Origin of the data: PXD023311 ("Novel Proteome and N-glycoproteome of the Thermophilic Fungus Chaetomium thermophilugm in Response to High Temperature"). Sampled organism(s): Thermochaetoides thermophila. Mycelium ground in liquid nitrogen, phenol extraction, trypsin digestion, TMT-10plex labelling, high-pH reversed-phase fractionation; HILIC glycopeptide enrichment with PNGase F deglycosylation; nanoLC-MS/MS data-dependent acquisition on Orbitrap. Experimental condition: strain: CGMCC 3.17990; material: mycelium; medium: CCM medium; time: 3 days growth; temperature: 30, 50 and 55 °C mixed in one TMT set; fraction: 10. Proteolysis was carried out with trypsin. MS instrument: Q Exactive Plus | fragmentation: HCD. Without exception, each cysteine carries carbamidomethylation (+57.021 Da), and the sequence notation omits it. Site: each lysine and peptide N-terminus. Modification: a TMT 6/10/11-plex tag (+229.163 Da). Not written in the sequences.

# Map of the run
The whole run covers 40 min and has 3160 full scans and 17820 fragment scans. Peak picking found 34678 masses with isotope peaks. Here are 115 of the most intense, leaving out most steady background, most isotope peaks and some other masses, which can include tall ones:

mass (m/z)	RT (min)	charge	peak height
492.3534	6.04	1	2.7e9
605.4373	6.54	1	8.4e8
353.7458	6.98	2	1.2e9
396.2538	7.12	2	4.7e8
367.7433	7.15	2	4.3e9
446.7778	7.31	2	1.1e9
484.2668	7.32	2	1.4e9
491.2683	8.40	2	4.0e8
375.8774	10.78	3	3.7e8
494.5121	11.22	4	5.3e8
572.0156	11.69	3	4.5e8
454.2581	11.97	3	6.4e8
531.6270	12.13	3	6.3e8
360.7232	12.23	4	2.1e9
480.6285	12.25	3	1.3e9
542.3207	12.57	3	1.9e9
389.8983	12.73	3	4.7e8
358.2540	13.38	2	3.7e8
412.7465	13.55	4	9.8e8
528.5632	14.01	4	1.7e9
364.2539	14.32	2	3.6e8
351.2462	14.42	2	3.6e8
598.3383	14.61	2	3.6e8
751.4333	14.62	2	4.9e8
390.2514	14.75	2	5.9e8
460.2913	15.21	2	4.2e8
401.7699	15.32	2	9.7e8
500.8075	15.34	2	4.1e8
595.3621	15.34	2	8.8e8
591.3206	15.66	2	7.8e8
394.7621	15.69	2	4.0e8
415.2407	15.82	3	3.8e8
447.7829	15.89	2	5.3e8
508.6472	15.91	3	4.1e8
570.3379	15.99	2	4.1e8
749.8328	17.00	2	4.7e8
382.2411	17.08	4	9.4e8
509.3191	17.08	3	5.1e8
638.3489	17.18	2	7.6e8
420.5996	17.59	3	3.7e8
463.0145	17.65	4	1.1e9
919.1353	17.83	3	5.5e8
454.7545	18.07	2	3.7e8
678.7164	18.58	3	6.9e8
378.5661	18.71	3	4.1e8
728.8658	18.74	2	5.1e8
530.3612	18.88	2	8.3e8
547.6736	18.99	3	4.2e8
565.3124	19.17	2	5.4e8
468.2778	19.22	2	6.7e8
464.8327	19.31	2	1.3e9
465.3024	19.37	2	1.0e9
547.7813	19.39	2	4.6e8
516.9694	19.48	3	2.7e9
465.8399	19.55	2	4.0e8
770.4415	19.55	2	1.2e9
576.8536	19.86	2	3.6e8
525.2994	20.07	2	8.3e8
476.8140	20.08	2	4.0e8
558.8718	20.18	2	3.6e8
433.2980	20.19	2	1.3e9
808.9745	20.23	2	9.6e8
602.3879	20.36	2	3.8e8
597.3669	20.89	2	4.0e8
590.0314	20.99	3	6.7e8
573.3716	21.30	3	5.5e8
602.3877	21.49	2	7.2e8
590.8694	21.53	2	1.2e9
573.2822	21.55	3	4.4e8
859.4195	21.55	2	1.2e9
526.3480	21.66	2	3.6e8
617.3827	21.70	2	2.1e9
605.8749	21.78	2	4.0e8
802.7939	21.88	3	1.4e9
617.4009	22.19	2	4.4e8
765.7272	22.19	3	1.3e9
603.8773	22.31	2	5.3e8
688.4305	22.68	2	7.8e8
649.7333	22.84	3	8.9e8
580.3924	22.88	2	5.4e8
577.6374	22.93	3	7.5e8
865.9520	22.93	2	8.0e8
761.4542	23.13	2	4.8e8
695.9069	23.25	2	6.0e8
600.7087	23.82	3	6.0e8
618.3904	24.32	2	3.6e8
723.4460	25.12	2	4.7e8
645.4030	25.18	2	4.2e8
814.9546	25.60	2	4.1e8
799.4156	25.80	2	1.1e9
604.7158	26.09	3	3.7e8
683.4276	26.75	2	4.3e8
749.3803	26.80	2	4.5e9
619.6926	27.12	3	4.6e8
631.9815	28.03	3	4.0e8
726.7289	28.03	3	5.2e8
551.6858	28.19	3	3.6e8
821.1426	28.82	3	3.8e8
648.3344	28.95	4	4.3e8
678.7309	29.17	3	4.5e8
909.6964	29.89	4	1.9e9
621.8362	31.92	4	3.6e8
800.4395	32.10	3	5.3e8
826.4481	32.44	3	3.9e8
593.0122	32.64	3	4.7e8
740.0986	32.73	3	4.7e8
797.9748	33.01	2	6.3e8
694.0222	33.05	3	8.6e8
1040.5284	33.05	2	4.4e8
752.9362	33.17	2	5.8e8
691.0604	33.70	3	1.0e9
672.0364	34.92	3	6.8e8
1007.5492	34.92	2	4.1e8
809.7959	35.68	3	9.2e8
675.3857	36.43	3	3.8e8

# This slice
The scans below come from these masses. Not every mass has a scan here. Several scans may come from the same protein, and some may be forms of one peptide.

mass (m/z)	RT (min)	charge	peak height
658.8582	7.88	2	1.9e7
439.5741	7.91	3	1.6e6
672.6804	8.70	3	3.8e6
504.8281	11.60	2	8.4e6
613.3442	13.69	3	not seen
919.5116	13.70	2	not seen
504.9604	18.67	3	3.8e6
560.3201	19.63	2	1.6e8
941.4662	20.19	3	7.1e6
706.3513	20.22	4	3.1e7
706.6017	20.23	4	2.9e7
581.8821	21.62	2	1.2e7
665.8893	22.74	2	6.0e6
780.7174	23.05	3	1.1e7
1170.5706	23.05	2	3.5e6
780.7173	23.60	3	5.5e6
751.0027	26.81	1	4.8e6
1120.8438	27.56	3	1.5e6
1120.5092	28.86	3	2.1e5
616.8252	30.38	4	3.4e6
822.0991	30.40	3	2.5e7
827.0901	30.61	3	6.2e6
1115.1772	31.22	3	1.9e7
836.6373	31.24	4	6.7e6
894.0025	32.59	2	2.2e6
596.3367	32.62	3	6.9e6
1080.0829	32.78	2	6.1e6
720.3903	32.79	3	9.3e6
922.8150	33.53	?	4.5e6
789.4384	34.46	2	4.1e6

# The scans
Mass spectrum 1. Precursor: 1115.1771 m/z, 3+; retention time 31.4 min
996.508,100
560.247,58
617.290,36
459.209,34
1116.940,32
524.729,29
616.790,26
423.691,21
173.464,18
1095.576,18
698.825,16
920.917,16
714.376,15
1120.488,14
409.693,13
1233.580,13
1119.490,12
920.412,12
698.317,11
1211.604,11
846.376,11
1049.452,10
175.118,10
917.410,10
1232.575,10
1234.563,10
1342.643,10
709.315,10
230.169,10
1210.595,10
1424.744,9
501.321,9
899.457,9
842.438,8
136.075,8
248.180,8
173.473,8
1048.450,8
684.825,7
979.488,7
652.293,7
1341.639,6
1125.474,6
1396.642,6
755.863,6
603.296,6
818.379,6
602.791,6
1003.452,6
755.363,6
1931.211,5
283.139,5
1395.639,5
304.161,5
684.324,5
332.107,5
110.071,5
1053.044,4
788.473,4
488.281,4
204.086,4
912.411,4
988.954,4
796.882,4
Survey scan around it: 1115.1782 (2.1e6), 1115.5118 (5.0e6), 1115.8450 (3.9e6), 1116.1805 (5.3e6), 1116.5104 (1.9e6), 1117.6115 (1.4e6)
Matches:
  DFCGHAMALYLTDDYMDVPGGAPEAIER, 99%
What each peak is: H immonium 110.071, Y immonium 136.075, y1 175.118, whole tag 230.169, internal PGGA 283.139, y2 304.161, internal TDD 332.107, b5++ 423.691, b6++ 459.209, y4 488.281, b7++ 524.729, b8++ 560.247, b9++ 616.790, b9++ isotope 617.290, b3 652.293, b10++ 698.317, b10++ isotope 698.825, b4 709.315, y6 714.376, a5 818.379, y8 842.438, b5 846.376, y9 899.457, b6 917.410, b14++ 920.412, b14++ isotope 920.917, y10-NH3 979.488, y10 996.508, b7 1048.450, y11 1095.576, b8 1119.490, b8 isotope 1120.488, y12 1210.595, y12 isotope 1211.604, b9 1232.575, b9 isotope 1233.580, y13 1341.639, y13 isotope 1342.643, b10 1395.639, b10 isotope 1396.642

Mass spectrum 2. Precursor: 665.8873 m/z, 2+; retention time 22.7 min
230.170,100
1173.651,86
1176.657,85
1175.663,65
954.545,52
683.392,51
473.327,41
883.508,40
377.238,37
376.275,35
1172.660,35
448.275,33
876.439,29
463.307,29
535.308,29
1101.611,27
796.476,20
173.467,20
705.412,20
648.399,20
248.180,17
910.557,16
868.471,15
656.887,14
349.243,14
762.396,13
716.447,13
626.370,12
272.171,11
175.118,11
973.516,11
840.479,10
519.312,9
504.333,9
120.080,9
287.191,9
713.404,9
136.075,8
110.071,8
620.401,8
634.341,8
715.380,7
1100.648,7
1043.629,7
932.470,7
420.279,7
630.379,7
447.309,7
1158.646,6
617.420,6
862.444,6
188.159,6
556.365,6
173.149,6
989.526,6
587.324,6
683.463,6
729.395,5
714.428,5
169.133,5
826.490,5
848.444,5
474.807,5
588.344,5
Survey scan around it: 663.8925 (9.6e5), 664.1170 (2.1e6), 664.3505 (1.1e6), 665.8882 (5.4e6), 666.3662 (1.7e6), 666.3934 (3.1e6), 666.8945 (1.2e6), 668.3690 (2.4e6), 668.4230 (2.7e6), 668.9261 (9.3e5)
Matches:
  FASLGYSK, 90%
What each peak is: F immonium 120.080, Y immonium 136.075, whole tag 230.170, a1 349.243, y1 376.275, b1 377.238, a2 420.279, b2 448.275, y2 463.307, b3 535.308, y3 626.370, b4-H2O 630.379, precursor-H2O++ 656.887, y4 683.392, b5 705.412, y5 796.476, a6 840.479, b6 868.471, y6 883.508, y7 954.545

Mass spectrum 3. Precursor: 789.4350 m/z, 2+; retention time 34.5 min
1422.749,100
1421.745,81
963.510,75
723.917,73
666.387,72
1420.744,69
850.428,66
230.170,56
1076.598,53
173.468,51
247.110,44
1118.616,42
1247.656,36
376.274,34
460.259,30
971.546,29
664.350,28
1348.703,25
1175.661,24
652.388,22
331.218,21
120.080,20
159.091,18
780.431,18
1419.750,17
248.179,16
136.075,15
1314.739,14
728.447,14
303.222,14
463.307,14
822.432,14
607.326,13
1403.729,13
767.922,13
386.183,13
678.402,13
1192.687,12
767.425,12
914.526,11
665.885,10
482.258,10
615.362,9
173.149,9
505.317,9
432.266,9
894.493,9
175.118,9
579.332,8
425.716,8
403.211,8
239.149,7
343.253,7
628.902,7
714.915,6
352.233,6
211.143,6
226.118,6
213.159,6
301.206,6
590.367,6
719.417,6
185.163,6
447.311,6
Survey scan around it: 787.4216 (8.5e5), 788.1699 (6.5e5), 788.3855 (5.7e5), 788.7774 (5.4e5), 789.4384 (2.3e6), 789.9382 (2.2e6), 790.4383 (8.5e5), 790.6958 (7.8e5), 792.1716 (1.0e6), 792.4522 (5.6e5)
Matches:
  TEFGWLLVRPM, 99%
What each peak is: F immonium 120.080, W immonium 159.091, internal LV-CO 185.163, internal LV 213.159, whole tag 230.170, y2 247.110, a1 303.222, b1 331.218, y3-NH3 386.183, y3 403.211, a2 432.266, b2 460.259, a3 579.332, b3 607.326, y5 615.362, b4 664.350, b9++ 666.387, b10++ 714.915, y6 728.447, precursor-H2O++ 780.431, a5 822.432, b5 850.428, y7 914.526, b6 963.510, y8 971.546, b7 1076.598, y9 1118.616, b8 1175.661, y10 1247.656, b9-NH3 1314.739

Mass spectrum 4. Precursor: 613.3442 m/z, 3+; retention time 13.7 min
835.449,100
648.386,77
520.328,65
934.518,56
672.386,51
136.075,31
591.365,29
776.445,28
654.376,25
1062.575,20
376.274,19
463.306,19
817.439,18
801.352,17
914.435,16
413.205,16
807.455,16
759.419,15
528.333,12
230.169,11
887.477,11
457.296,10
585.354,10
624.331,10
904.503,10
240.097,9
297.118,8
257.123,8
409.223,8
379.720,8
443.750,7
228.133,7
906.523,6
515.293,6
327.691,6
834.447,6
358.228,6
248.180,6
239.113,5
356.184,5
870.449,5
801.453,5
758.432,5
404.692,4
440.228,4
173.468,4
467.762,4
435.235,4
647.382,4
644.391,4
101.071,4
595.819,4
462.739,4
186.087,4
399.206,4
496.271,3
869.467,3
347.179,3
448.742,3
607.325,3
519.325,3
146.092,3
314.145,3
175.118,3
Matches:
  QVAGSYVQQGAGSK, 99%
What each peak is: Q immonium 101.071, Y immonium 136.075, internal QG 186.087, internal VQ 228.133, whole tag 230.169, internal QQ 257.123, internal QQG 314.145, b1 358.228, y1 376.274, y6-H2O++ 379.720, y7-H2O++ 443.750, b2 457.296, y2 463.306, y3 520.328, b3 528.333, b4 585.354, y4 591.365, a5 644.391, y5 648.386, b5-H2O 654.376, b5 672.386, y6-H2O 758.432, y6-NH3 759.419, y6 776.445, a6 807.455, b6-H2O 817.439, b6 835.449, y7-NH3 887.477, y7 904.503, a7 906.523, b7 934.518, b8 1062.575

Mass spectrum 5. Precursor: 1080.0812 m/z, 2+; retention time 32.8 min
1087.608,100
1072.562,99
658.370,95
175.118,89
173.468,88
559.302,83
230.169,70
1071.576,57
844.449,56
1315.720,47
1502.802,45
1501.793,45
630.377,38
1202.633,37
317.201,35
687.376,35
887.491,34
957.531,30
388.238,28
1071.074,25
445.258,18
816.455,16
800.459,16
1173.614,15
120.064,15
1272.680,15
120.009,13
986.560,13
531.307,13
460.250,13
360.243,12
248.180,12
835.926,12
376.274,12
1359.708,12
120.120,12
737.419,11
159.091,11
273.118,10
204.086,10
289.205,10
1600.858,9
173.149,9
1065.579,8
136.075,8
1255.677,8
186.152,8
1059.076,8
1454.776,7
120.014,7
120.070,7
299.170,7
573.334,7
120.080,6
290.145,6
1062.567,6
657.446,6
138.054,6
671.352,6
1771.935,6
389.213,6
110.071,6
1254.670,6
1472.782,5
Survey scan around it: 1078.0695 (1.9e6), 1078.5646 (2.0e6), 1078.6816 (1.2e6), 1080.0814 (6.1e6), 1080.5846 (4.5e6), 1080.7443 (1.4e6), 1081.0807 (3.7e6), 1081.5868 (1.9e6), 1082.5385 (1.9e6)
Matches:
  SAGNVWLDTVSIGGIAVDR, 99%
What each peak is: W immonium 159.091, y1 175.118, whole tag 230.169, y2-NH3 273.118, a1 289.205, y2 290.145, internal GGIA 299.170, b1 317.201, a2 360.243, b2 388.238, y3 389.213, b3 445.258, y4 460.250, a4 531.307, b4 559.302, y5 573.334, a5 630.377, b5 658.370, y7 687.376, y8 800.459, a6 816.455, b6 844.449, y9 887.491, b7 957.531, y10 986.560, precursor-H2O++ 1071.074, precursor-NH3++ 1071.576, b8 1072.562, y11 1087.608, b9 1173.614, y12 1202.633, b10-H2O 1254.670, b10-H2O isotope 1255.677, b10 1272.680, y13 1315.720, b11 1359.708, b12-H2O 1454.776, b12 1472.782, y14 1501.793, y14 isotope 1502.802, y15 1600.858, y17 1771.935

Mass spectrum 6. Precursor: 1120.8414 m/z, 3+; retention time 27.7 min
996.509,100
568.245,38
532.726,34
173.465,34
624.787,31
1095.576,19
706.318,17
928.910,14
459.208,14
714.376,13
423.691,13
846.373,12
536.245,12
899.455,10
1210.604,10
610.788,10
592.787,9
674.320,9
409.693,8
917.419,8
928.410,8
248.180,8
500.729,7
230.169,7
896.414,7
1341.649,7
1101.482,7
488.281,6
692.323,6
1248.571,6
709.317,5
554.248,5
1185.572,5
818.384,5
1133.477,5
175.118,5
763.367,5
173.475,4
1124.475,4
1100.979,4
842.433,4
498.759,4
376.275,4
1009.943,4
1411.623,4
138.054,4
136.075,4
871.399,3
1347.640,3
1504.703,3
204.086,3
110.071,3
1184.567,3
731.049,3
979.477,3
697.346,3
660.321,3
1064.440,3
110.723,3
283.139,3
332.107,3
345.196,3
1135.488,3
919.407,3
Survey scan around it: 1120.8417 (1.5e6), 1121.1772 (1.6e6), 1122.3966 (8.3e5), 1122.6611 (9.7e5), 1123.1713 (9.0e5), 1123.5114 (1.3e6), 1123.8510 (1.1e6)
Matches:
  DFCGHAM(ox)ALYLTDDYMDVPGGAPEAIER via the M+1 peak, 99%
What each peak is: H immonium 110.071, Y immonium 136.075, y1 175.118, whole tag 230.169, internal PGGA 283.139, internal TDD 332.107, b1 345.196, b5++ 423.691, b6++ 459.208, y4 488.281, y10++ 498.759, b7++ 532.726, b8++ 568.245, b9++ 624.787, y6-NH3 697.346, b10++ 706.318, b4 709.317, y6 714.376, a5 818.384, y8 842.433, b5 846.373, y9 899.455, b6 917.419, b14-H2O++ 919.407, b14++ 928.410, b14++ isotope 928.910, y10-NH3 979.477, y10 996.509, b15++ 1009.943, b7 1064.440, y11 1095.576, b8 1135.488, b9-CH4SO 1184.567, b9-CH4SO isotope 1185.572, y12 1210.604, b9 1248.571, y13 1341.649, b10 1411.623, y14 1504.703

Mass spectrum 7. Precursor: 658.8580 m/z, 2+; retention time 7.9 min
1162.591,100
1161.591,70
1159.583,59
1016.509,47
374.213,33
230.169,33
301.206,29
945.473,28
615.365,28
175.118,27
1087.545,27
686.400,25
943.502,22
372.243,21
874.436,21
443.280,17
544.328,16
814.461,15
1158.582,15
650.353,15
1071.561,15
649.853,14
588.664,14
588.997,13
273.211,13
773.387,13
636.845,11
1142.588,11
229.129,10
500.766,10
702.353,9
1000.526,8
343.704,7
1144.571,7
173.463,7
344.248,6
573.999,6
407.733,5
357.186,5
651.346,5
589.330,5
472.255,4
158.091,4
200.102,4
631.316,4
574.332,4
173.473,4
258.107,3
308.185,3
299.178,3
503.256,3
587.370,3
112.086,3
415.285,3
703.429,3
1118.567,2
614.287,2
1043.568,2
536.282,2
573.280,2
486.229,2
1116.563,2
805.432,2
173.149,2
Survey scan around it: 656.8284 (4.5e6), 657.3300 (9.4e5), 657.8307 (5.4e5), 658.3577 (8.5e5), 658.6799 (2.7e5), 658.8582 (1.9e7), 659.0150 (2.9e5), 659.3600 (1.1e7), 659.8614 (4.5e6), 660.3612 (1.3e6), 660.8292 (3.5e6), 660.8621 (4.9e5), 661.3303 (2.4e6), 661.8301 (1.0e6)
Matches:
  AAATAAQEGAAR, 99%
What each peak is: R-NH3 immonium 112.086, y1-NH3 158.091, y1 175.118, internal AQ 200.102, y2-NH3 229.129, whole tag 230.169, internal QE 258.107, a1 273.211, b1 301.206, a2 344.248, y4-NH3 357.186, b2 372.243, y4 374.213, a3 415.285, b3 443.280, y5-NH3 486.229, y5 503.256, b4 544.328, a5 587.370, y6-NH3 614.287, b5 615.365, y6 631.316, precursor-H2O++ 649.853, precursor-H2O++ isotope 650.353, b6 686.400, y7 702.353, y8 773.387, b7 814.461, y9 874.436, b8 943.502, y10 945.473, b9 1000.526, y11 1016.509, a10 1043.568, b10 1071.561, b11 1142.588

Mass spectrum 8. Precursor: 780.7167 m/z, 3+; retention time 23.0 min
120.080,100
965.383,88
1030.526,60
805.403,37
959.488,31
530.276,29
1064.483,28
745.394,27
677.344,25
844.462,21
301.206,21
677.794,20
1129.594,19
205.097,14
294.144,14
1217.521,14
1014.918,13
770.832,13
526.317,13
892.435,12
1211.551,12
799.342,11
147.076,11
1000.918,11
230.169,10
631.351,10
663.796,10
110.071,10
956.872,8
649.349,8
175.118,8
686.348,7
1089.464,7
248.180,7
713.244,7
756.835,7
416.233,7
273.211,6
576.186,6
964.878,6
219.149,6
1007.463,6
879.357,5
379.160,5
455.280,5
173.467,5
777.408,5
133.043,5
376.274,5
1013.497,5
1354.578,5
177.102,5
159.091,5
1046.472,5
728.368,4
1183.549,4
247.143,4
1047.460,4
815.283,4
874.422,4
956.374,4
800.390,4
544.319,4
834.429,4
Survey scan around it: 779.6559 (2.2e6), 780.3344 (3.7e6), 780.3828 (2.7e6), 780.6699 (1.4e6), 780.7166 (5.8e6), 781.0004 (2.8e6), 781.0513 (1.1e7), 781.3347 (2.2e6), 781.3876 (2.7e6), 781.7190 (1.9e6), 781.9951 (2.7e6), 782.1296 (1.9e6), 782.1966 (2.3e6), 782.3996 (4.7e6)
Matches:
  ADNFQSN(deam)GFVADVNSQQIR, 99%
What each peak is: F immonium 120.080, y1 175.118, internal GF-CO 177.102, internal GF 205.097, internal FV-CO 219.149, whole tag 230.169, internal FV 247.143, a1 273.211, b1 301.206, b2 416.233, b3 530.276, y4 544.319, y5 631.351, a4 649.349, b4 677.344, y6-NH3 728.368, y6 745.394, a5 777.408, b5 805.403, y7 844.462, b6-H2O 874.422, b6 892.435, y8 959.488, b7 1007.463, y9-NH3 1013.497, y9 1030.526, b8-H2O 1046.472, b8-NH3 1047.460, b8 1064.483, y10 1129.594, a9 1183.549, b9 1211.551

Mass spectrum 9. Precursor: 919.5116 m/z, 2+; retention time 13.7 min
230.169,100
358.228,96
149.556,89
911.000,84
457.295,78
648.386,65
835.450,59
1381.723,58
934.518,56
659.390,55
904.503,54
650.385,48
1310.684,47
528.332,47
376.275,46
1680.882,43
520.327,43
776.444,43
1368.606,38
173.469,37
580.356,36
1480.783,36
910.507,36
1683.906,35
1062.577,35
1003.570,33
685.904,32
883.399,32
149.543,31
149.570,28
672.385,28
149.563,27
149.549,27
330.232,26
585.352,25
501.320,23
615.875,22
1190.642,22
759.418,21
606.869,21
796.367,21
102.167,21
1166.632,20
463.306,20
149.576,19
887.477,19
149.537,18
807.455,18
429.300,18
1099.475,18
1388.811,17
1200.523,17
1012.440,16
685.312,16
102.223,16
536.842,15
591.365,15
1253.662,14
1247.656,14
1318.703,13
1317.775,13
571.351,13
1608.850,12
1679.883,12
Same neutral mass as scan 4, at another charge and at about the same time. Shared peaks include scan 4's b8, y1, y2, y3, y4, y5, y6 and y7.
Matches:
  QVAGSYVQQGAGSK, 99%
What each peak is: whole tag 230.169, a1 330.232, b1 358.228, y1 376.275, a2 429.300, b2 457.295, y2 463.306, y3 520.327, b3 528.332, b4 585.352, y4 591.365, y5 648.386, b5 672.385, y6-NH3 759.418, y6 776.444, a6 807.455, b6 835.450, y7-NH3 887.477, y7 904.503, precursor-H2O++ 910.507, precursor-NH3++ 911.000, b7 934.518, y8 1003.570, b8 1062.577, y9 1166.632, b9 1190.642, b10 1247.656, y10 1253.662, y11 1310.684, b11 1318.703, y12 1381.723, y13 1480.783

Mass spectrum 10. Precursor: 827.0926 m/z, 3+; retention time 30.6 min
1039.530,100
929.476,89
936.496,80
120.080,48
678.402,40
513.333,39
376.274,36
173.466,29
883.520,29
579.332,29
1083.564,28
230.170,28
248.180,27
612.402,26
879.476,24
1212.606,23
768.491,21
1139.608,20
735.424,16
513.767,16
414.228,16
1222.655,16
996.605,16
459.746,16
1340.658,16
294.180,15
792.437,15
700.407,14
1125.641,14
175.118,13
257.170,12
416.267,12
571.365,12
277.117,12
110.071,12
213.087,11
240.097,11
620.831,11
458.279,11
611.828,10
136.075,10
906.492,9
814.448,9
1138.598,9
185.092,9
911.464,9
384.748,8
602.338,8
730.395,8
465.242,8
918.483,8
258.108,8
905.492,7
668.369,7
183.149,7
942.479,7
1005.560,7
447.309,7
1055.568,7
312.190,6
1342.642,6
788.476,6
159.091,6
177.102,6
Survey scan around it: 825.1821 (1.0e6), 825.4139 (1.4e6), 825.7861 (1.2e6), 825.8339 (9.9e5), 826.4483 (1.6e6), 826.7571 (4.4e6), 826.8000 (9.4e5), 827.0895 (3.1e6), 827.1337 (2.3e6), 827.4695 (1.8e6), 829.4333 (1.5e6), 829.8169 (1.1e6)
Matches:
  SVYVGGSGFEQVPDPGAWGLAR via the M+1 peak, 99%
What each peak is: F immonium 120.080, Y immonium 136.075, W immonium 159.091, y1 175.118, internal PD-CO 185.092, internal PD 213.087, whole tag 230.170, internal EQ-H2O 240.097, internal EQ 258.108, internal FE 277.117, y8++ 414.228, b2 416.267, b3 579.332, y5 602.338, b4 678.402, y7 730.395, b5 735.424, b6 792.437, b7 879.476, b8-H2O 918.483, b8 936.496, y9 942.479, y10 1039.530, a9 1055.568, b9 1083.564, y11 1138.598, y11 isotope 1139.608, b10 1212.606, b11 1340.658

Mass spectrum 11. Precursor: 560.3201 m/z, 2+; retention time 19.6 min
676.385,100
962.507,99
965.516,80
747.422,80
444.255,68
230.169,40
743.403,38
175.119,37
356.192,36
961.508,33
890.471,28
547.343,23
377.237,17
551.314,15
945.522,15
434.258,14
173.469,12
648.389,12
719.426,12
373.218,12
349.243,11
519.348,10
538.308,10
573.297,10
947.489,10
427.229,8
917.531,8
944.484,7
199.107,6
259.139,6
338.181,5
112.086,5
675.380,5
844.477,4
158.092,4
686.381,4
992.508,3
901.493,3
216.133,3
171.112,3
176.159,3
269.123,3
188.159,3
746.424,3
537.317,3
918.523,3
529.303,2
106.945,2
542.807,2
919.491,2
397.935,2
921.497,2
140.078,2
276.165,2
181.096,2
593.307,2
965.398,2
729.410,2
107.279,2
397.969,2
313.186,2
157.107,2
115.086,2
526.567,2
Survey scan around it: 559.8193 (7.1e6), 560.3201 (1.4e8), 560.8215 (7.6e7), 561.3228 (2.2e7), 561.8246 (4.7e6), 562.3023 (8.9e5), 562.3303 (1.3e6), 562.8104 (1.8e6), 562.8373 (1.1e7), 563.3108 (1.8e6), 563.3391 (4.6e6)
Matches:
  FGLEAPTR, 99%
What each peak is: R-NH3 immonium 112.086, y1-H2O 157.107, y1-NH3 158.092, internal GL 171.112, y1 175.119, internal PT-H2O 181.096, internal PT 199.107, whole tag 230.169, y2-NH3 259.139, y2 276.165, a1 349.243, y3-NH3 356.192, y3 373.218, b1 377.237, y4-NH3 427.229, b2 434.258, y4 444.255, a3 519.348, b3 547.343, precursor-H2O++ 551.314, y5 573.297, a4 648.389, b4 676.385, y6 686.381, a5 719.426, b5-H2O 729.410, y7 743.403, b5 747.422, b6 844.477, a7 917.531, b7 945.522

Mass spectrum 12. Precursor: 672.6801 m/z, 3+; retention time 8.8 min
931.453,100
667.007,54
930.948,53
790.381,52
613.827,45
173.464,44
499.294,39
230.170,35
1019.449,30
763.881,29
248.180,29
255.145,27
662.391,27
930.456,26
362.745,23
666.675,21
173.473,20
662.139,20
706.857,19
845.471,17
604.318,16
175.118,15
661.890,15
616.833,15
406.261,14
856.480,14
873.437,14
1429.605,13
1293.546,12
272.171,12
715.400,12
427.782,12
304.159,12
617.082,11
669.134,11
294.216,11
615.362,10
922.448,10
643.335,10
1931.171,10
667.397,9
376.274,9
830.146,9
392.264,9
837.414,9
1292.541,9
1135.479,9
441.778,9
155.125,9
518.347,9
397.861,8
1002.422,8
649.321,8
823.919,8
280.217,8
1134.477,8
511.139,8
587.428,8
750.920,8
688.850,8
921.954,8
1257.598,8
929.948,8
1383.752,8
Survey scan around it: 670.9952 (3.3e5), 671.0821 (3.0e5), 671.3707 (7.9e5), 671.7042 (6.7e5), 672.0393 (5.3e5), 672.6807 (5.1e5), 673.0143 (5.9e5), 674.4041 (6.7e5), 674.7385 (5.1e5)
Matches: none found

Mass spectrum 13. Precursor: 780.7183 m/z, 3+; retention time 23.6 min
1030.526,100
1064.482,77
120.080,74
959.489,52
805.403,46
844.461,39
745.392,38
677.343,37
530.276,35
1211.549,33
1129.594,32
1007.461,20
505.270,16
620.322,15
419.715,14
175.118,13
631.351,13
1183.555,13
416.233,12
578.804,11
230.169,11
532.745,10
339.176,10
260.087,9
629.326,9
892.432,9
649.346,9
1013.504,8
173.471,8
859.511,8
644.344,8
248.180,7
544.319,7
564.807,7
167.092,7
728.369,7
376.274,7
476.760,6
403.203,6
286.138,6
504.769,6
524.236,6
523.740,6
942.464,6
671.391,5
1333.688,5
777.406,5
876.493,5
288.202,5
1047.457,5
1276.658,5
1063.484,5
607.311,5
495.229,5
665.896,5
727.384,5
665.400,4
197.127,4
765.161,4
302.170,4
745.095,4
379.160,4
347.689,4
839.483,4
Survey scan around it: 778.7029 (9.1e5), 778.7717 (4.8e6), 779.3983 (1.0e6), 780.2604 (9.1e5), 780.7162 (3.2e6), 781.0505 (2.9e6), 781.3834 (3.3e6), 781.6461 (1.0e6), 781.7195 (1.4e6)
Same precursor as scan 8. The peaks in common include that scan's y1, y4, y5, y6, y7, y8, y9 and y10.
Matches:
  ADNFQSN(deam)GFVADVNSQQIR, 99%
What each peak is: F immonium 120.080, y1 175.118, whole tag 230.169, internal SN(deam)G 260.087, internal VAD 286.138, y2 288.202, b2 416.233, b3 530.276, y4 544.319, y5 631.351, a4 649.346, b4 677.343, y6-H2O 727.384, y6-NH3 728.369, y6 745.392, a5 777.406, b5 805.403, y7 844.461, b6 892.432, y8-NH3 942.464, y8 959.489, b7 1007.461, y9-NH3 1013.504, y9 1030.526, b8-NH3 1047.457, b8 1064.482, y10 1129.594, a9 1183.555, b9 1211.549, y11 1276.658, y12 1333.688

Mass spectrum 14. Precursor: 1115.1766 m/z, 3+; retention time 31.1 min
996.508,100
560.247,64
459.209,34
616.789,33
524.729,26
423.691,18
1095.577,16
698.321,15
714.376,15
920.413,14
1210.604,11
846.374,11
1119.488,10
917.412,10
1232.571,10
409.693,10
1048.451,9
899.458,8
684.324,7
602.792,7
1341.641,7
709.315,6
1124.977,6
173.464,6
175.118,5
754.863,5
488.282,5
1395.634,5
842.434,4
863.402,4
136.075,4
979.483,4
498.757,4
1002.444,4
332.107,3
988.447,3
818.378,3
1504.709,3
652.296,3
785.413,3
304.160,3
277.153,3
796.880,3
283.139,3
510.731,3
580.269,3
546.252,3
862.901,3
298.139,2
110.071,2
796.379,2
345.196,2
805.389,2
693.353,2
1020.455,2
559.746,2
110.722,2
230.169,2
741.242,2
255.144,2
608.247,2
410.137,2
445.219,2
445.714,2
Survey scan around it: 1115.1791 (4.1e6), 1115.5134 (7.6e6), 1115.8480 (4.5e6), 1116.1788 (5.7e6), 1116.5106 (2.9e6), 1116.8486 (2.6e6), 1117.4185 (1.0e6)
Same precursor as scan 1 and at about the same time. The peaks in common include scan 1's y4, y6, y8, y9, y10, y11, y12 and y13.
Matches:
  DFCGHAMALYLTDDYMDVPGGAPEAIER, 99%
What each peak is: H immonium 110.071, Y immonium 136.075, y1 175.118, whole tag 230.169, internal LY 277.153, internal PGGA 283.139, internal APE 298.139, y2 304.160, internal TDD 332.107, b1 345.196, internal DYM 410.137, b5++ 423.691, b6++ 459.209, y4 488.282, y10++ 498.757, b7++ 524.729, b8++ 560.247, b9++ 616.789, b3 652.296, b10++ 698.321, b4 709.315, y6 714.376, b11++ 754.863, y7 785.413, b12-H2O++ 796.379, b12-H2O++ isotope 796.880, b12++ 805.389, a5 818.378, y8 842.434, b5 846.374, b13++ 862.901, b13++ isotope 863.402, y9 899.458, b6 917.412, b14++ 920.413, y10-NH3 979.483, y10 996.508, a7 1020.455, b7 1048.451, y11 1095.577, b8 1119.488, b17++ 1124.977, y12 1210.604, b9 1232.571, y13 1341.641, b10 1395.634, y14 1504.709

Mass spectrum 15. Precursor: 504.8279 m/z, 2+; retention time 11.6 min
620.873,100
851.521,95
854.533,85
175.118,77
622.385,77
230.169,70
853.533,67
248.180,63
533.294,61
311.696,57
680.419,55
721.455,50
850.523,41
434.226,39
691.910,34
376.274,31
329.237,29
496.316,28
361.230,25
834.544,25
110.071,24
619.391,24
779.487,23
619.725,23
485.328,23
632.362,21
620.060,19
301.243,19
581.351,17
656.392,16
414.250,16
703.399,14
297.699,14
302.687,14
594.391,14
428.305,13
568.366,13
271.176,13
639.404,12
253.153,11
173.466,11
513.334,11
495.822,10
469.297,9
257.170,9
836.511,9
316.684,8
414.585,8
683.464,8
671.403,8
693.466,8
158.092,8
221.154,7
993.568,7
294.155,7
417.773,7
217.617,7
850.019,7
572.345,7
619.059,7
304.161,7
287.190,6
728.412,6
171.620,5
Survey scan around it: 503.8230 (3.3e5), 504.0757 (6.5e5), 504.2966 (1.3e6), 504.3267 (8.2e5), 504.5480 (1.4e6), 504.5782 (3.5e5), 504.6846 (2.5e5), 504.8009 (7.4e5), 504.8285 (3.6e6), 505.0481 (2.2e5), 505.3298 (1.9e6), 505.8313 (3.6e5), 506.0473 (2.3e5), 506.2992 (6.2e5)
Matches:
  VVGHVLR, 99%
What each peak is: H immonium 110.071, y1-NH3 158.092, y1 175.118, whole tag 230.169, y2-NH3 271.176, internal VGH 294.155, a1 301.243, b4++ 311.696, b1 329.237, b5++ 361.230, b6++ 417.773, b2 428.305, b3 485.328, precursor-H2O++ 495.822, precursor-NH3++ 496.316, y5 581.351, a4 594.391, b4 622.385, y6 680.419, b5 721.455, b6 834.544

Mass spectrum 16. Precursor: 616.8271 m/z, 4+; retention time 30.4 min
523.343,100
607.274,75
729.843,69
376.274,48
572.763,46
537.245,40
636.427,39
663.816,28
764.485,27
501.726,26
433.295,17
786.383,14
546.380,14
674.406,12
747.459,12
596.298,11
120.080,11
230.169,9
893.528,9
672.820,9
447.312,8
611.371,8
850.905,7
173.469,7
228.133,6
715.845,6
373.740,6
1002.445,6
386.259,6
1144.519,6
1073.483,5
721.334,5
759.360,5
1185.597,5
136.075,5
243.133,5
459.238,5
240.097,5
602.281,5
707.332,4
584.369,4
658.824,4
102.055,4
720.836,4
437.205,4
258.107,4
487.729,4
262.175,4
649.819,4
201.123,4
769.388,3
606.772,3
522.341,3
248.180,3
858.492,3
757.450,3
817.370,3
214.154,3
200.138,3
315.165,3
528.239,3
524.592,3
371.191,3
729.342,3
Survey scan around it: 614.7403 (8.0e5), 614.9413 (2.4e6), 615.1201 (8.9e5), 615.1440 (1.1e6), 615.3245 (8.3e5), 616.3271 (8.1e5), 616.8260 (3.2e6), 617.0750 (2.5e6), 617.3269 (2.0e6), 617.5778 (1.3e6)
Matches:
  NDHYGGEAASLNLEQLFK, 99%
What each peak is: E immonium 102.055, F immonium 120.080, Y immonium 136.075, internal LN-CO 200.138, internal SL 201.123, internal LN 228.133, whole tag 230.169, internal EQ-H2O 240.097, internal LE 243.133, internal EQ 258.107, y2++ 262.175, internal SLN 315.165, internal LEQ 371.191, y1 376.274, b6++ 437.205, b2 459.238, b7++ 501.726, y2 523.343, b8-H2O++ 528.239, b8++ 537.245, b9++ 572.763, b3 596.298, b10-H2O++ 607.274, y3 636.427, b11-H2O++ 663.816, b11++ 672.820, b12-H2O++ 720.836, b12-NH3++ 721.334, b12++ 729.843, y4-NH3 747.459, b4 759.360, y4 764.485, b13++ 786.383, b14++ 850.905, y5 893.528, b7 1002.445, b8 1073.483, b9 1144.519

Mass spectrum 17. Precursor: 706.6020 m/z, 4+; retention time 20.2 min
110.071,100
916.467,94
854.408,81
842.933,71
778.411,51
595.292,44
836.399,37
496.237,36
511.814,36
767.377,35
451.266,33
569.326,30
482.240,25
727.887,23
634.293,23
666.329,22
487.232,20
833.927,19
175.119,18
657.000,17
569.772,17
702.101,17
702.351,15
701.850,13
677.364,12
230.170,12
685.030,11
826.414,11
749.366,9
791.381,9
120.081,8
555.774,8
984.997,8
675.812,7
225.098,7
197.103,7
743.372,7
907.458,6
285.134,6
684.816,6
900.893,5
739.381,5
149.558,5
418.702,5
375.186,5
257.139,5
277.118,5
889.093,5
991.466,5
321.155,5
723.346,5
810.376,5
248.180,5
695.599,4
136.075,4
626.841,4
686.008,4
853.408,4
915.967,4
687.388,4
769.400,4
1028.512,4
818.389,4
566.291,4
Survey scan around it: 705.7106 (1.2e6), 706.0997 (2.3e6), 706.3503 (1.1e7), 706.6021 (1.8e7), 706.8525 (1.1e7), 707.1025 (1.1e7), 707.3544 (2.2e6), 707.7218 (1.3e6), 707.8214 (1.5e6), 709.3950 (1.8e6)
Matches:
  SYDATSHFETTTDDVKDIYR via the M+1 peak, 99%
What each peak is: H immonium 110.071, F immonium 120.081, Y immonium 136.075, y1 175.119, internal SH-CO 197.103, internal SH 225.098, whole tag 230.170, internal HF-CO 257.139, internal FE 277.118, internal HF 285.134, y2-NH3 321.155, y3 451.266, b7-H2O++ 487.232, b7++ 496.237, y6++ 511.814, y4 566.291, y7++ 569.326, b8++ 569.772, b3 595.292, y8++ 626.841, b9++ 634.293, y14+++ 657.000, b4 666.329, b10-H2O++ 675.812, y9++ 677.364, b10++ 684.816, y15+++ 686.008, internal DDVK 687.388, precursor-H2O++++ 701.850, precursor-NH3++++ 702.101, precursor-NH3++++ isotope 702.351, y10++ 727.887, a5 739.381, y17+++ 743.372, b5-H2O 749.366, b5 767.377, y11-H2O++ 769.400, y11++ 778.411, b17+++ 791.381, a6 826.414, y12-H2O++ 833.927, b6-H2O 836.399, y12++ 842.933, b6 854.408, b14++ 900.893, y13-H2O++ 907.458, y13++ 916.467, y14++ 984.997, b7 991.466, y15++ 1028.512

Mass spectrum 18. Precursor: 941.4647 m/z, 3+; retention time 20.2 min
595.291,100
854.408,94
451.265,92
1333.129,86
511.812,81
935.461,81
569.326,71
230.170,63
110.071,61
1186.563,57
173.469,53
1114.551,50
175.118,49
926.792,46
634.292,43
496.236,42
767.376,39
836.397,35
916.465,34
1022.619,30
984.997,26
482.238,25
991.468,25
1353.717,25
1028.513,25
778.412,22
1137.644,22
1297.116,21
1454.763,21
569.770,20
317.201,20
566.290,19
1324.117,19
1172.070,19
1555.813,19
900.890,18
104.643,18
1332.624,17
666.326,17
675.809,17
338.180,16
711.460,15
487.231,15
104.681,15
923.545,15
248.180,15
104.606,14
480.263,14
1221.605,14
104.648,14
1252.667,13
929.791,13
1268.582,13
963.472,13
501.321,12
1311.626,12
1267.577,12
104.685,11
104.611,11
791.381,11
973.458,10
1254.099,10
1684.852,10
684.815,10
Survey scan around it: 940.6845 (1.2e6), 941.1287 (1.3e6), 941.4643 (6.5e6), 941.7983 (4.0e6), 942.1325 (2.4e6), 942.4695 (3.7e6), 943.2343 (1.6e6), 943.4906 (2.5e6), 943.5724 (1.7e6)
Matches:
  SYDATSHFETTTDDVKDIYR, 99%
What each peak is: H immonium 110.071, y1 175.118, whole tag 230.170, b1 317.201, y2 338.180, y3 451.265, b2 480.263, b7-H2O++ 487.231, b7++ 496.236, y6++ 511.812, y4 566.290, y7++ 569.326, b8++ 569.770, b3 595.291, b9++ 634.292, b4 666.326, b10-H2O++ 675.809, b10++ 684.815, b5 767.376, y11++ 778.412, b6-H2O 836.397, b6 854.408, b14++ 900.890, y13++ 916.465, y5 923.545, precursor-H2O+++ 935.461, a7 963.472, b7-H2O 973.458, y14++ 984.997, b7 991.468, y6 1022.619, y15++ 1028.513, y17++ 1114.551, y7 1137.644, y18++ 1172.070, b17++ 1186.563, y8 1252.667, b9 1267.577, b9 isotope 1268.582, y9 1353.717, y10 1454.763, y11 1555.813, y12 1684.852

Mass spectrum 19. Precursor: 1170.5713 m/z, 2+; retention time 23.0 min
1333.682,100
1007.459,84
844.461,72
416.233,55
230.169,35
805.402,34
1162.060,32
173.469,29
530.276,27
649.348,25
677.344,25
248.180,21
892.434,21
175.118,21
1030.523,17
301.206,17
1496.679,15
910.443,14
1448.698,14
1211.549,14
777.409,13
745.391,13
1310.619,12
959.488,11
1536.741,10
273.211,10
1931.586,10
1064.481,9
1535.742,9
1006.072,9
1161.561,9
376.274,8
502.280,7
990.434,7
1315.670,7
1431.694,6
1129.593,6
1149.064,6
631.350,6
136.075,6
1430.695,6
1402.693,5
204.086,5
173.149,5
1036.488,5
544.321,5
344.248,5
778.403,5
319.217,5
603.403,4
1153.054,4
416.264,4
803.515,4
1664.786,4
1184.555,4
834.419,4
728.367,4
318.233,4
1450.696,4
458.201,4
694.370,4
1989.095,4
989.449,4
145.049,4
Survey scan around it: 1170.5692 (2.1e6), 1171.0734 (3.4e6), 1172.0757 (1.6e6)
Same neutral mass as scan 8, in a different charge state and at about the same time. Shared peaks include scan 8's y1, y4, y5, y6, y7, y8, y9 and y10.
Matches:
  ADNFQSN(deam)GFVADVNSQQIR, 99%
What each peak is: y1 175.118, whole tag 230.169, a1 273.211, b1 301.206, b2 416.233, y3 416.264, internal NSQQ 458.201, a3 502.280, b3 530.276, y4 544.321, y5 631.350, a4 649.348, b4 677.344, y6-NH3 728.367, y6 745.391, a5 777.409, b5 805.402, y7 844.461, b6 892.434, y8 959.488, b7-H2O 989.449, b7-NH3 990.434, b7 1007.459, y9 1030.523, a8 1036.488, b8 1064.481, y10 1129.593, precursor-H2O++ 1161.561, precursor-NH3++ 1162.060, b9 1211.549, b10 1310.619, y12-H2O 1315.670, y12 1333.682, y13-H2O 1430.695, y13-NH3 1431.694, y13 1448.698, b12 1496.679, y14 1535.742, y14 isotope 1536.741

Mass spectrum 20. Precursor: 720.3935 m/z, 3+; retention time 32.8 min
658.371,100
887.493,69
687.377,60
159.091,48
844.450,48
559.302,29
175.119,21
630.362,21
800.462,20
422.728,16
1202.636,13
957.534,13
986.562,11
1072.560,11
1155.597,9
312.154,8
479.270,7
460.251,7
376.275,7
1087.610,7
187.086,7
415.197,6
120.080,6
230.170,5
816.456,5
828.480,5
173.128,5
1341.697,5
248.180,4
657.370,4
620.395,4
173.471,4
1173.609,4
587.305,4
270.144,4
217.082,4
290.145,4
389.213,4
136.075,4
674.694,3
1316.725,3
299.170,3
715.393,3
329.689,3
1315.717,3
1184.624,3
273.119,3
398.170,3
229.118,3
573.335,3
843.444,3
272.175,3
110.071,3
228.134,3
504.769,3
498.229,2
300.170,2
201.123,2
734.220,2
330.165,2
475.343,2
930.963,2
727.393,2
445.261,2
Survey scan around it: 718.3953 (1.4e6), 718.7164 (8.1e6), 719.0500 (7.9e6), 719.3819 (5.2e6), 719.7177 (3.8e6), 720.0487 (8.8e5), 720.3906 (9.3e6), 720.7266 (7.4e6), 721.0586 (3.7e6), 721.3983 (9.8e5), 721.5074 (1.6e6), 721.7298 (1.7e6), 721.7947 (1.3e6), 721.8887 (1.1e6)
The same neutral mass as scan 5, in a different charge state and at about the same time. Shared peaks include scan 5's y5, y7, y8, y9, y10, y11, y12 and y13.
Matches:
  SAGNVWLDTVSIGGIAVDR, 99%
What each peak is: W immonium 159.091, internal TV-CO 173.128, y1 175.119, internal TV 201.123, internal DT 217.082, internal IGG 228.134, internal LD 229.118, whole tag 230.170, internal WL-CO 272.175, y2-NH3 273.119, y2 290.145, internal GGIA 299.170, internal WL 300.170, internal LDT-H2O 312.154, internal LDT 330.165, y3 389.213, internal WLD 415.197, b3 445.261, y4 460.251, b4 559.302, y5 573.335, y6 630.362, b5 658.371, y7 687.377, y8 800.462, a6 816.456, b6 844.450, y9 887.493, b7 957.534, y10 986.562, b8 1072.560, y11 1087.610, b9-H2O 1155.597, b9 1173.609, y12-H2O 1184.624, y12 1202.636, y13 1315.717, y13 isotope 1316.725, b11-H2O 1341.697

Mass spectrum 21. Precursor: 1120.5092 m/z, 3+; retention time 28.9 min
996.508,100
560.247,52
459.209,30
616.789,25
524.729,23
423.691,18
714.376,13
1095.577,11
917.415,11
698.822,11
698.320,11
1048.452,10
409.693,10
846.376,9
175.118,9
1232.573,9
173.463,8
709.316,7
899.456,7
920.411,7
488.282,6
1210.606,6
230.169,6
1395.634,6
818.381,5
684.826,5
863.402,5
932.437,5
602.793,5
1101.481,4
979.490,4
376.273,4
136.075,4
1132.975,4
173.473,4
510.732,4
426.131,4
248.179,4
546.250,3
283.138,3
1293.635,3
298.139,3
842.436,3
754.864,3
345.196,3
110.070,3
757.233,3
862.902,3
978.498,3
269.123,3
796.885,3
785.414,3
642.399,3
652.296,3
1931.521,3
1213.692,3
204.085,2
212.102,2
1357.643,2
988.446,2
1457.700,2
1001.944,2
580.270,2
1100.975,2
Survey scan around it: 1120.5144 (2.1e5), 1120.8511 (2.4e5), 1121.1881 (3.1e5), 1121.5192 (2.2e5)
Relative to scan 1, this peptide measures about 16.00 Da heavier. Shared peaks include that scan's y1, y4, y6, y8, y9, y10, y11 and y12. Moved by the same mass: that scan's y13 to 1357.643.
Matches:
  DFCGHAMALYLTDDYM(ox)DVPGGAPEAIER, 99%
What each peak is: H immonium 110.070, Y immonium 136.075, y1 175.118, internal PGG 212.102, whole tag 230.169, internal PGGA 283.138, internal APE 298.139, b1 345.196, b5++ 423.691, internal DYM(ox) 426.131, b6++ 459.209, y4 488.282, b7++ 524.729, b8++ 560.247, b9++ 616.789, b3 652.296, b10++ 698.320, b10++ isotope 698.822, b4 709.316, y6 714.376, b11++ 754.864, y7 785.414, a5 818.381, y8 842.436, b5 846.376, b13++ 862.902, b13++ isotope 863.402, y9 899.456, b6 917.415, b14++ 920.411, y10-H2O 978.498, y10-NH3 979.490, y10 996.508, b15++ 1001.944, b7 1048.452, y11 1095.577, b8-H2O 1101.481, b17++ 1132.975, y12 1210.606, b9 1232.573, y13-CH4SO 1293.635, y13 1357.643, b10 1395.634

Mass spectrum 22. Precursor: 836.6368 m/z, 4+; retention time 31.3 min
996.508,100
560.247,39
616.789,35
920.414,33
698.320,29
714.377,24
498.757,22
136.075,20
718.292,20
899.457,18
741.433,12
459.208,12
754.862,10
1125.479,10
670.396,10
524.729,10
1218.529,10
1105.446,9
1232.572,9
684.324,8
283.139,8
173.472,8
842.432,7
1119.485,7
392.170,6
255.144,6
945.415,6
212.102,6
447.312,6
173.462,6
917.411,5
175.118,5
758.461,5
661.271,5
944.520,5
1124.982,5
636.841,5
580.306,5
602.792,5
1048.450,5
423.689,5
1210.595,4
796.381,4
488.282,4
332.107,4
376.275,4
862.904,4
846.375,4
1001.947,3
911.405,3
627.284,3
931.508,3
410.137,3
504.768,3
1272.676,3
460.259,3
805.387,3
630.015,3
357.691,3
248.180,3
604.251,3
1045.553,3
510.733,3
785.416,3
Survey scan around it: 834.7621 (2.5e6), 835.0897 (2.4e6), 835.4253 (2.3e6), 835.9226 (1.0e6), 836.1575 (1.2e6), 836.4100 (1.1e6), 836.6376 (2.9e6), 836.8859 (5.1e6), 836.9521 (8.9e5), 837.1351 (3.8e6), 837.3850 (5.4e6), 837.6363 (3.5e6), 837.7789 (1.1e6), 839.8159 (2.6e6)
The same neutral mass as scan 1, at another charge and at about the same time. The peaks in common include that scan's b14++, y1, y4, y6, y8, y9, y10 and y12.
Matches:
  DFCGHAMALYLTDDYMDVPGGAPEAIER, 99%
What each peak is: Y immonium 136.075, y1 175.118, internal PGG 212.102, internal PGGA 283.139, internal TDD 332.107, y6++ 357.691, internal DYM 410.137, b5++ 423.689, b6++ 459.208, y4 488.282, y10++ 498.757, b7++ 524.729, b8++ 560.247, b9++ 616.789, b10++ 698.320, y6 714.377, b11++ 754.862, y7 785.416, b12-H2O++ 796.381, b12++ 805.387, y8 842.432, b5 846.375, b13++ 862.904, y9 899.457, b14-H2O++ 911.405, b6 917.411, b14++ 920.414, y10 996.508, b15++ 1001.947, b7 1048.450, b8 1119.485, b17++ 1124.982, b17++ isotope 1125.479, y12 1210.595, b9 1232.572

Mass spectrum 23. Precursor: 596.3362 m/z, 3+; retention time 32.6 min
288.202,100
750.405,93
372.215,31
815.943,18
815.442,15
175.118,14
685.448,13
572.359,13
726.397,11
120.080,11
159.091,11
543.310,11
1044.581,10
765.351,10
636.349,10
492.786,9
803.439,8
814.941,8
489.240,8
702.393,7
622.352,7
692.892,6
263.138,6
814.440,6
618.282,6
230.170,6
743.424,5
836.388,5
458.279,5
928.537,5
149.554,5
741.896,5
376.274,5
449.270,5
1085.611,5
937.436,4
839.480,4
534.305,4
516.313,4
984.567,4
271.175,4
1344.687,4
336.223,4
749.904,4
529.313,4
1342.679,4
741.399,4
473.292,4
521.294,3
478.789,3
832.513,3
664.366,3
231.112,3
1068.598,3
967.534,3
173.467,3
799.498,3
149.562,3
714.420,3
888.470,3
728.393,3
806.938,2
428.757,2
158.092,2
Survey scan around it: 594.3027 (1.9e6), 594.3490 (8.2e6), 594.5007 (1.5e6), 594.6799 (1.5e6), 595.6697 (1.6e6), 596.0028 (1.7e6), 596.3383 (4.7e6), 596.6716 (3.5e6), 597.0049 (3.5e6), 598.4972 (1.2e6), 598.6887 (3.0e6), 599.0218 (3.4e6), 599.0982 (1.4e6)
Matches:
  LREDLQTWLDLR, 99%
What each peak is: y1-NH3 158.092, W immonium 159.091, y1 175.118, whole tag 230.170, y2-NH3 271.175, y2 288.202, b4++ 372.215, b5++ 428.757, b6++ 492.786, y4 516.313, b7-H2O++ 534.305, b7++ 543.310, b8++ 636.349, b9++ 692.892, y5 702.393, b4-NH3 726.397, b10-H2O++ 741.399, b10-NH3++ 741.896, b4 743.424, b10++ 750.405, y6 803.439, b11++ 806.938, b5-NH3 839.480, b6-NH3 967.534, b6 984.567, y8 1044.581, b7 1085.611

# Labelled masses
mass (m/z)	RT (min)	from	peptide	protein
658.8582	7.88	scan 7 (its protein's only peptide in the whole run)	AAATAAQEGAAR	Dihydroxyacetone kinase-like protein (G0SFA4) (rests on one peptide)
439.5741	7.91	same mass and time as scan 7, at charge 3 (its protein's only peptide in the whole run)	AAATAAQEGAAR	Dihydroxyacetone kinase-like protein (G0SFA4) (rests on one peptide)
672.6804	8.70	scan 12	unlabelled	-
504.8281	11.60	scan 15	VVGHVLR	Rab GDP dissociation inhibitor (G0S8F2)
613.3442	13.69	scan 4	QVAGSYVQQGAGSK	Rab GDP dissociation inhibitor (G0S8F2)
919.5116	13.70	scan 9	QVAGSYVQQGAGSK	Rab GDP dissociation inhibitor (G0S8F2)
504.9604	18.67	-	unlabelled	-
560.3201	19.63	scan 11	FGLEAPTR	Rab GDP dissociation inhibitor (G0S8F2)
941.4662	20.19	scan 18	SYDATSHFETTTDDVKDIYR	Rab GDP dissociation inhibitor (G0S8F2)
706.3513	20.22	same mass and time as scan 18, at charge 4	SYDATSHFETTTDDVKDIYR	Rab GDP dissociation inhibitor (G0S8F2)
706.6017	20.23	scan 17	SYDATSHFETTTDDVKDIYR via the M+1 peak	Rab GDP dissociation inhibitor (G0S8F2)
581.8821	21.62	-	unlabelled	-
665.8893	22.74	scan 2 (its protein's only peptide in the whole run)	FASLGYSK	glycerol kinase (G0SAG9) (rests on one peptide)
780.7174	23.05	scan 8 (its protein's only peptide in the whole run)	ADNFQSN(deam)GFVADVNSQQIR	lytic cellulose monooxygenase (C4-dehydrogenating) (G0RYQ6) (rests on one peptide)
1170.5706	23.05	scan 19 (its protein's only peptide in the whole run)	ADNFQSN(deam)GFVADVNSQQIR	lytic cellulose monooxygenase (C4-dehydrogenating) (G0RYQ6) (rests on one peptide)
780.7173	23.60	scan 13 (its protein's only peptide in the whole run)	ADNFQSN(deam)GFVADVNSQQIR	lytic cellulose monooxygenase (C4-dehydrogenating) (G0RYQ6) (rests on one peptide)
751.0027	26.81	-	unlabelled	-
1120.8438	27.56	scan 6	DFCGHAM(ox)ALYLTDDYMDVPGGAPEAIER via the M+1 peak	Rab GDP dissociation inhibitor (G0S8F2)
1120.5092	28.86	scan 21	DFCGHAMALYLTDDYM(ox)DVPGGAPEAIER	Rab GDP dissociation inhibitor (G0S8F2)
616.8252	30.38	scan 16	NDHYGGEAASLNLEQLFK	Rab GDP dissociation inhibitor (G0S8F2)
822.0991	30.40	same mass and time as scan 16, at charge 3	NDHYGGEAASLNLEQLFK	Rab GDP dissociation inhibitor (G0S8F2)
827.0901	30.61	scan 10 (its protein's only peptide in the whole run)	SVYVGGSGFEQVPDPGAWGLAR via the M+1 peak	Dihydroxyacetone kinase-like protein (G0SFA4) (rests on one peptide)
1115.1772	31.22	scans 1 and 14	DFCGHAMALYLTDDYMDVPGGAPEAIER	Rab GDP dissociation inhibitor (G0S8F2)
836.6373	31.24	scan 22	DFCGHAMALYLTDDYMDVPGGAPEAIER	Rab GDP dissociation inhibitor (G0S8F2)
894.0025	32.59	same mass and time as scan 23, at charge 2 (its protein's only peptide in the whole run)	LREDLQTWLDLR	Letm1 RBD domain-containing protein (G0SHU7) (rests on one peptide)
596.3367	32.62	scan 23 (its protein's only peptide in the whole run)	LREDLQTWLDLR	Letm1 RBD domain-containing protein (G0SHU7) (rests on one peptide)
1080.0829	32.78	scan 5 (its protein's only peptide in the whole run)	SAGNVWLDTVSIGGIAVDR	Peptidase A1 domain-containing protein (G0SGN4) (rests on one peptide)
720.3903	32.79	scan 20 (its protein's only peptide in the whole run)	SAGNVWLDTVSIGGIAVDR	Peptidase A1 domain-containing protein (G0SGN4) (rests on one peptide)
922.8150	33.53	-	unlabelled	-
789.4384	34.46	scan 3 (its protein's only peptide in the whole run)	TEFGWLLVRPM	homogentisate 1,2-dioxygenase (G0S946) (rests on one peptide)

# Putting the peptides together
- Scans 1, 4, 6, 9, 11, 14, 15, 16, 17, 18, 21 and 22: 6 peptides of Rab GDP dissociation inhibitor (CTHT_0029670, G0S8F2, Chaetomium thermophilum). These scans cover residues 40-57, 110-123, 185-220, 313-319 and 425-444 of its 465 residues.
- Scans 7 and 10: 2 peptides of Dihydroxyacetone kinase-like protein (CTHT_0061350, G0SFA4, Chaetomium thermophilum). These scans cover residues 537-548 and 559-580 of its 592 residues.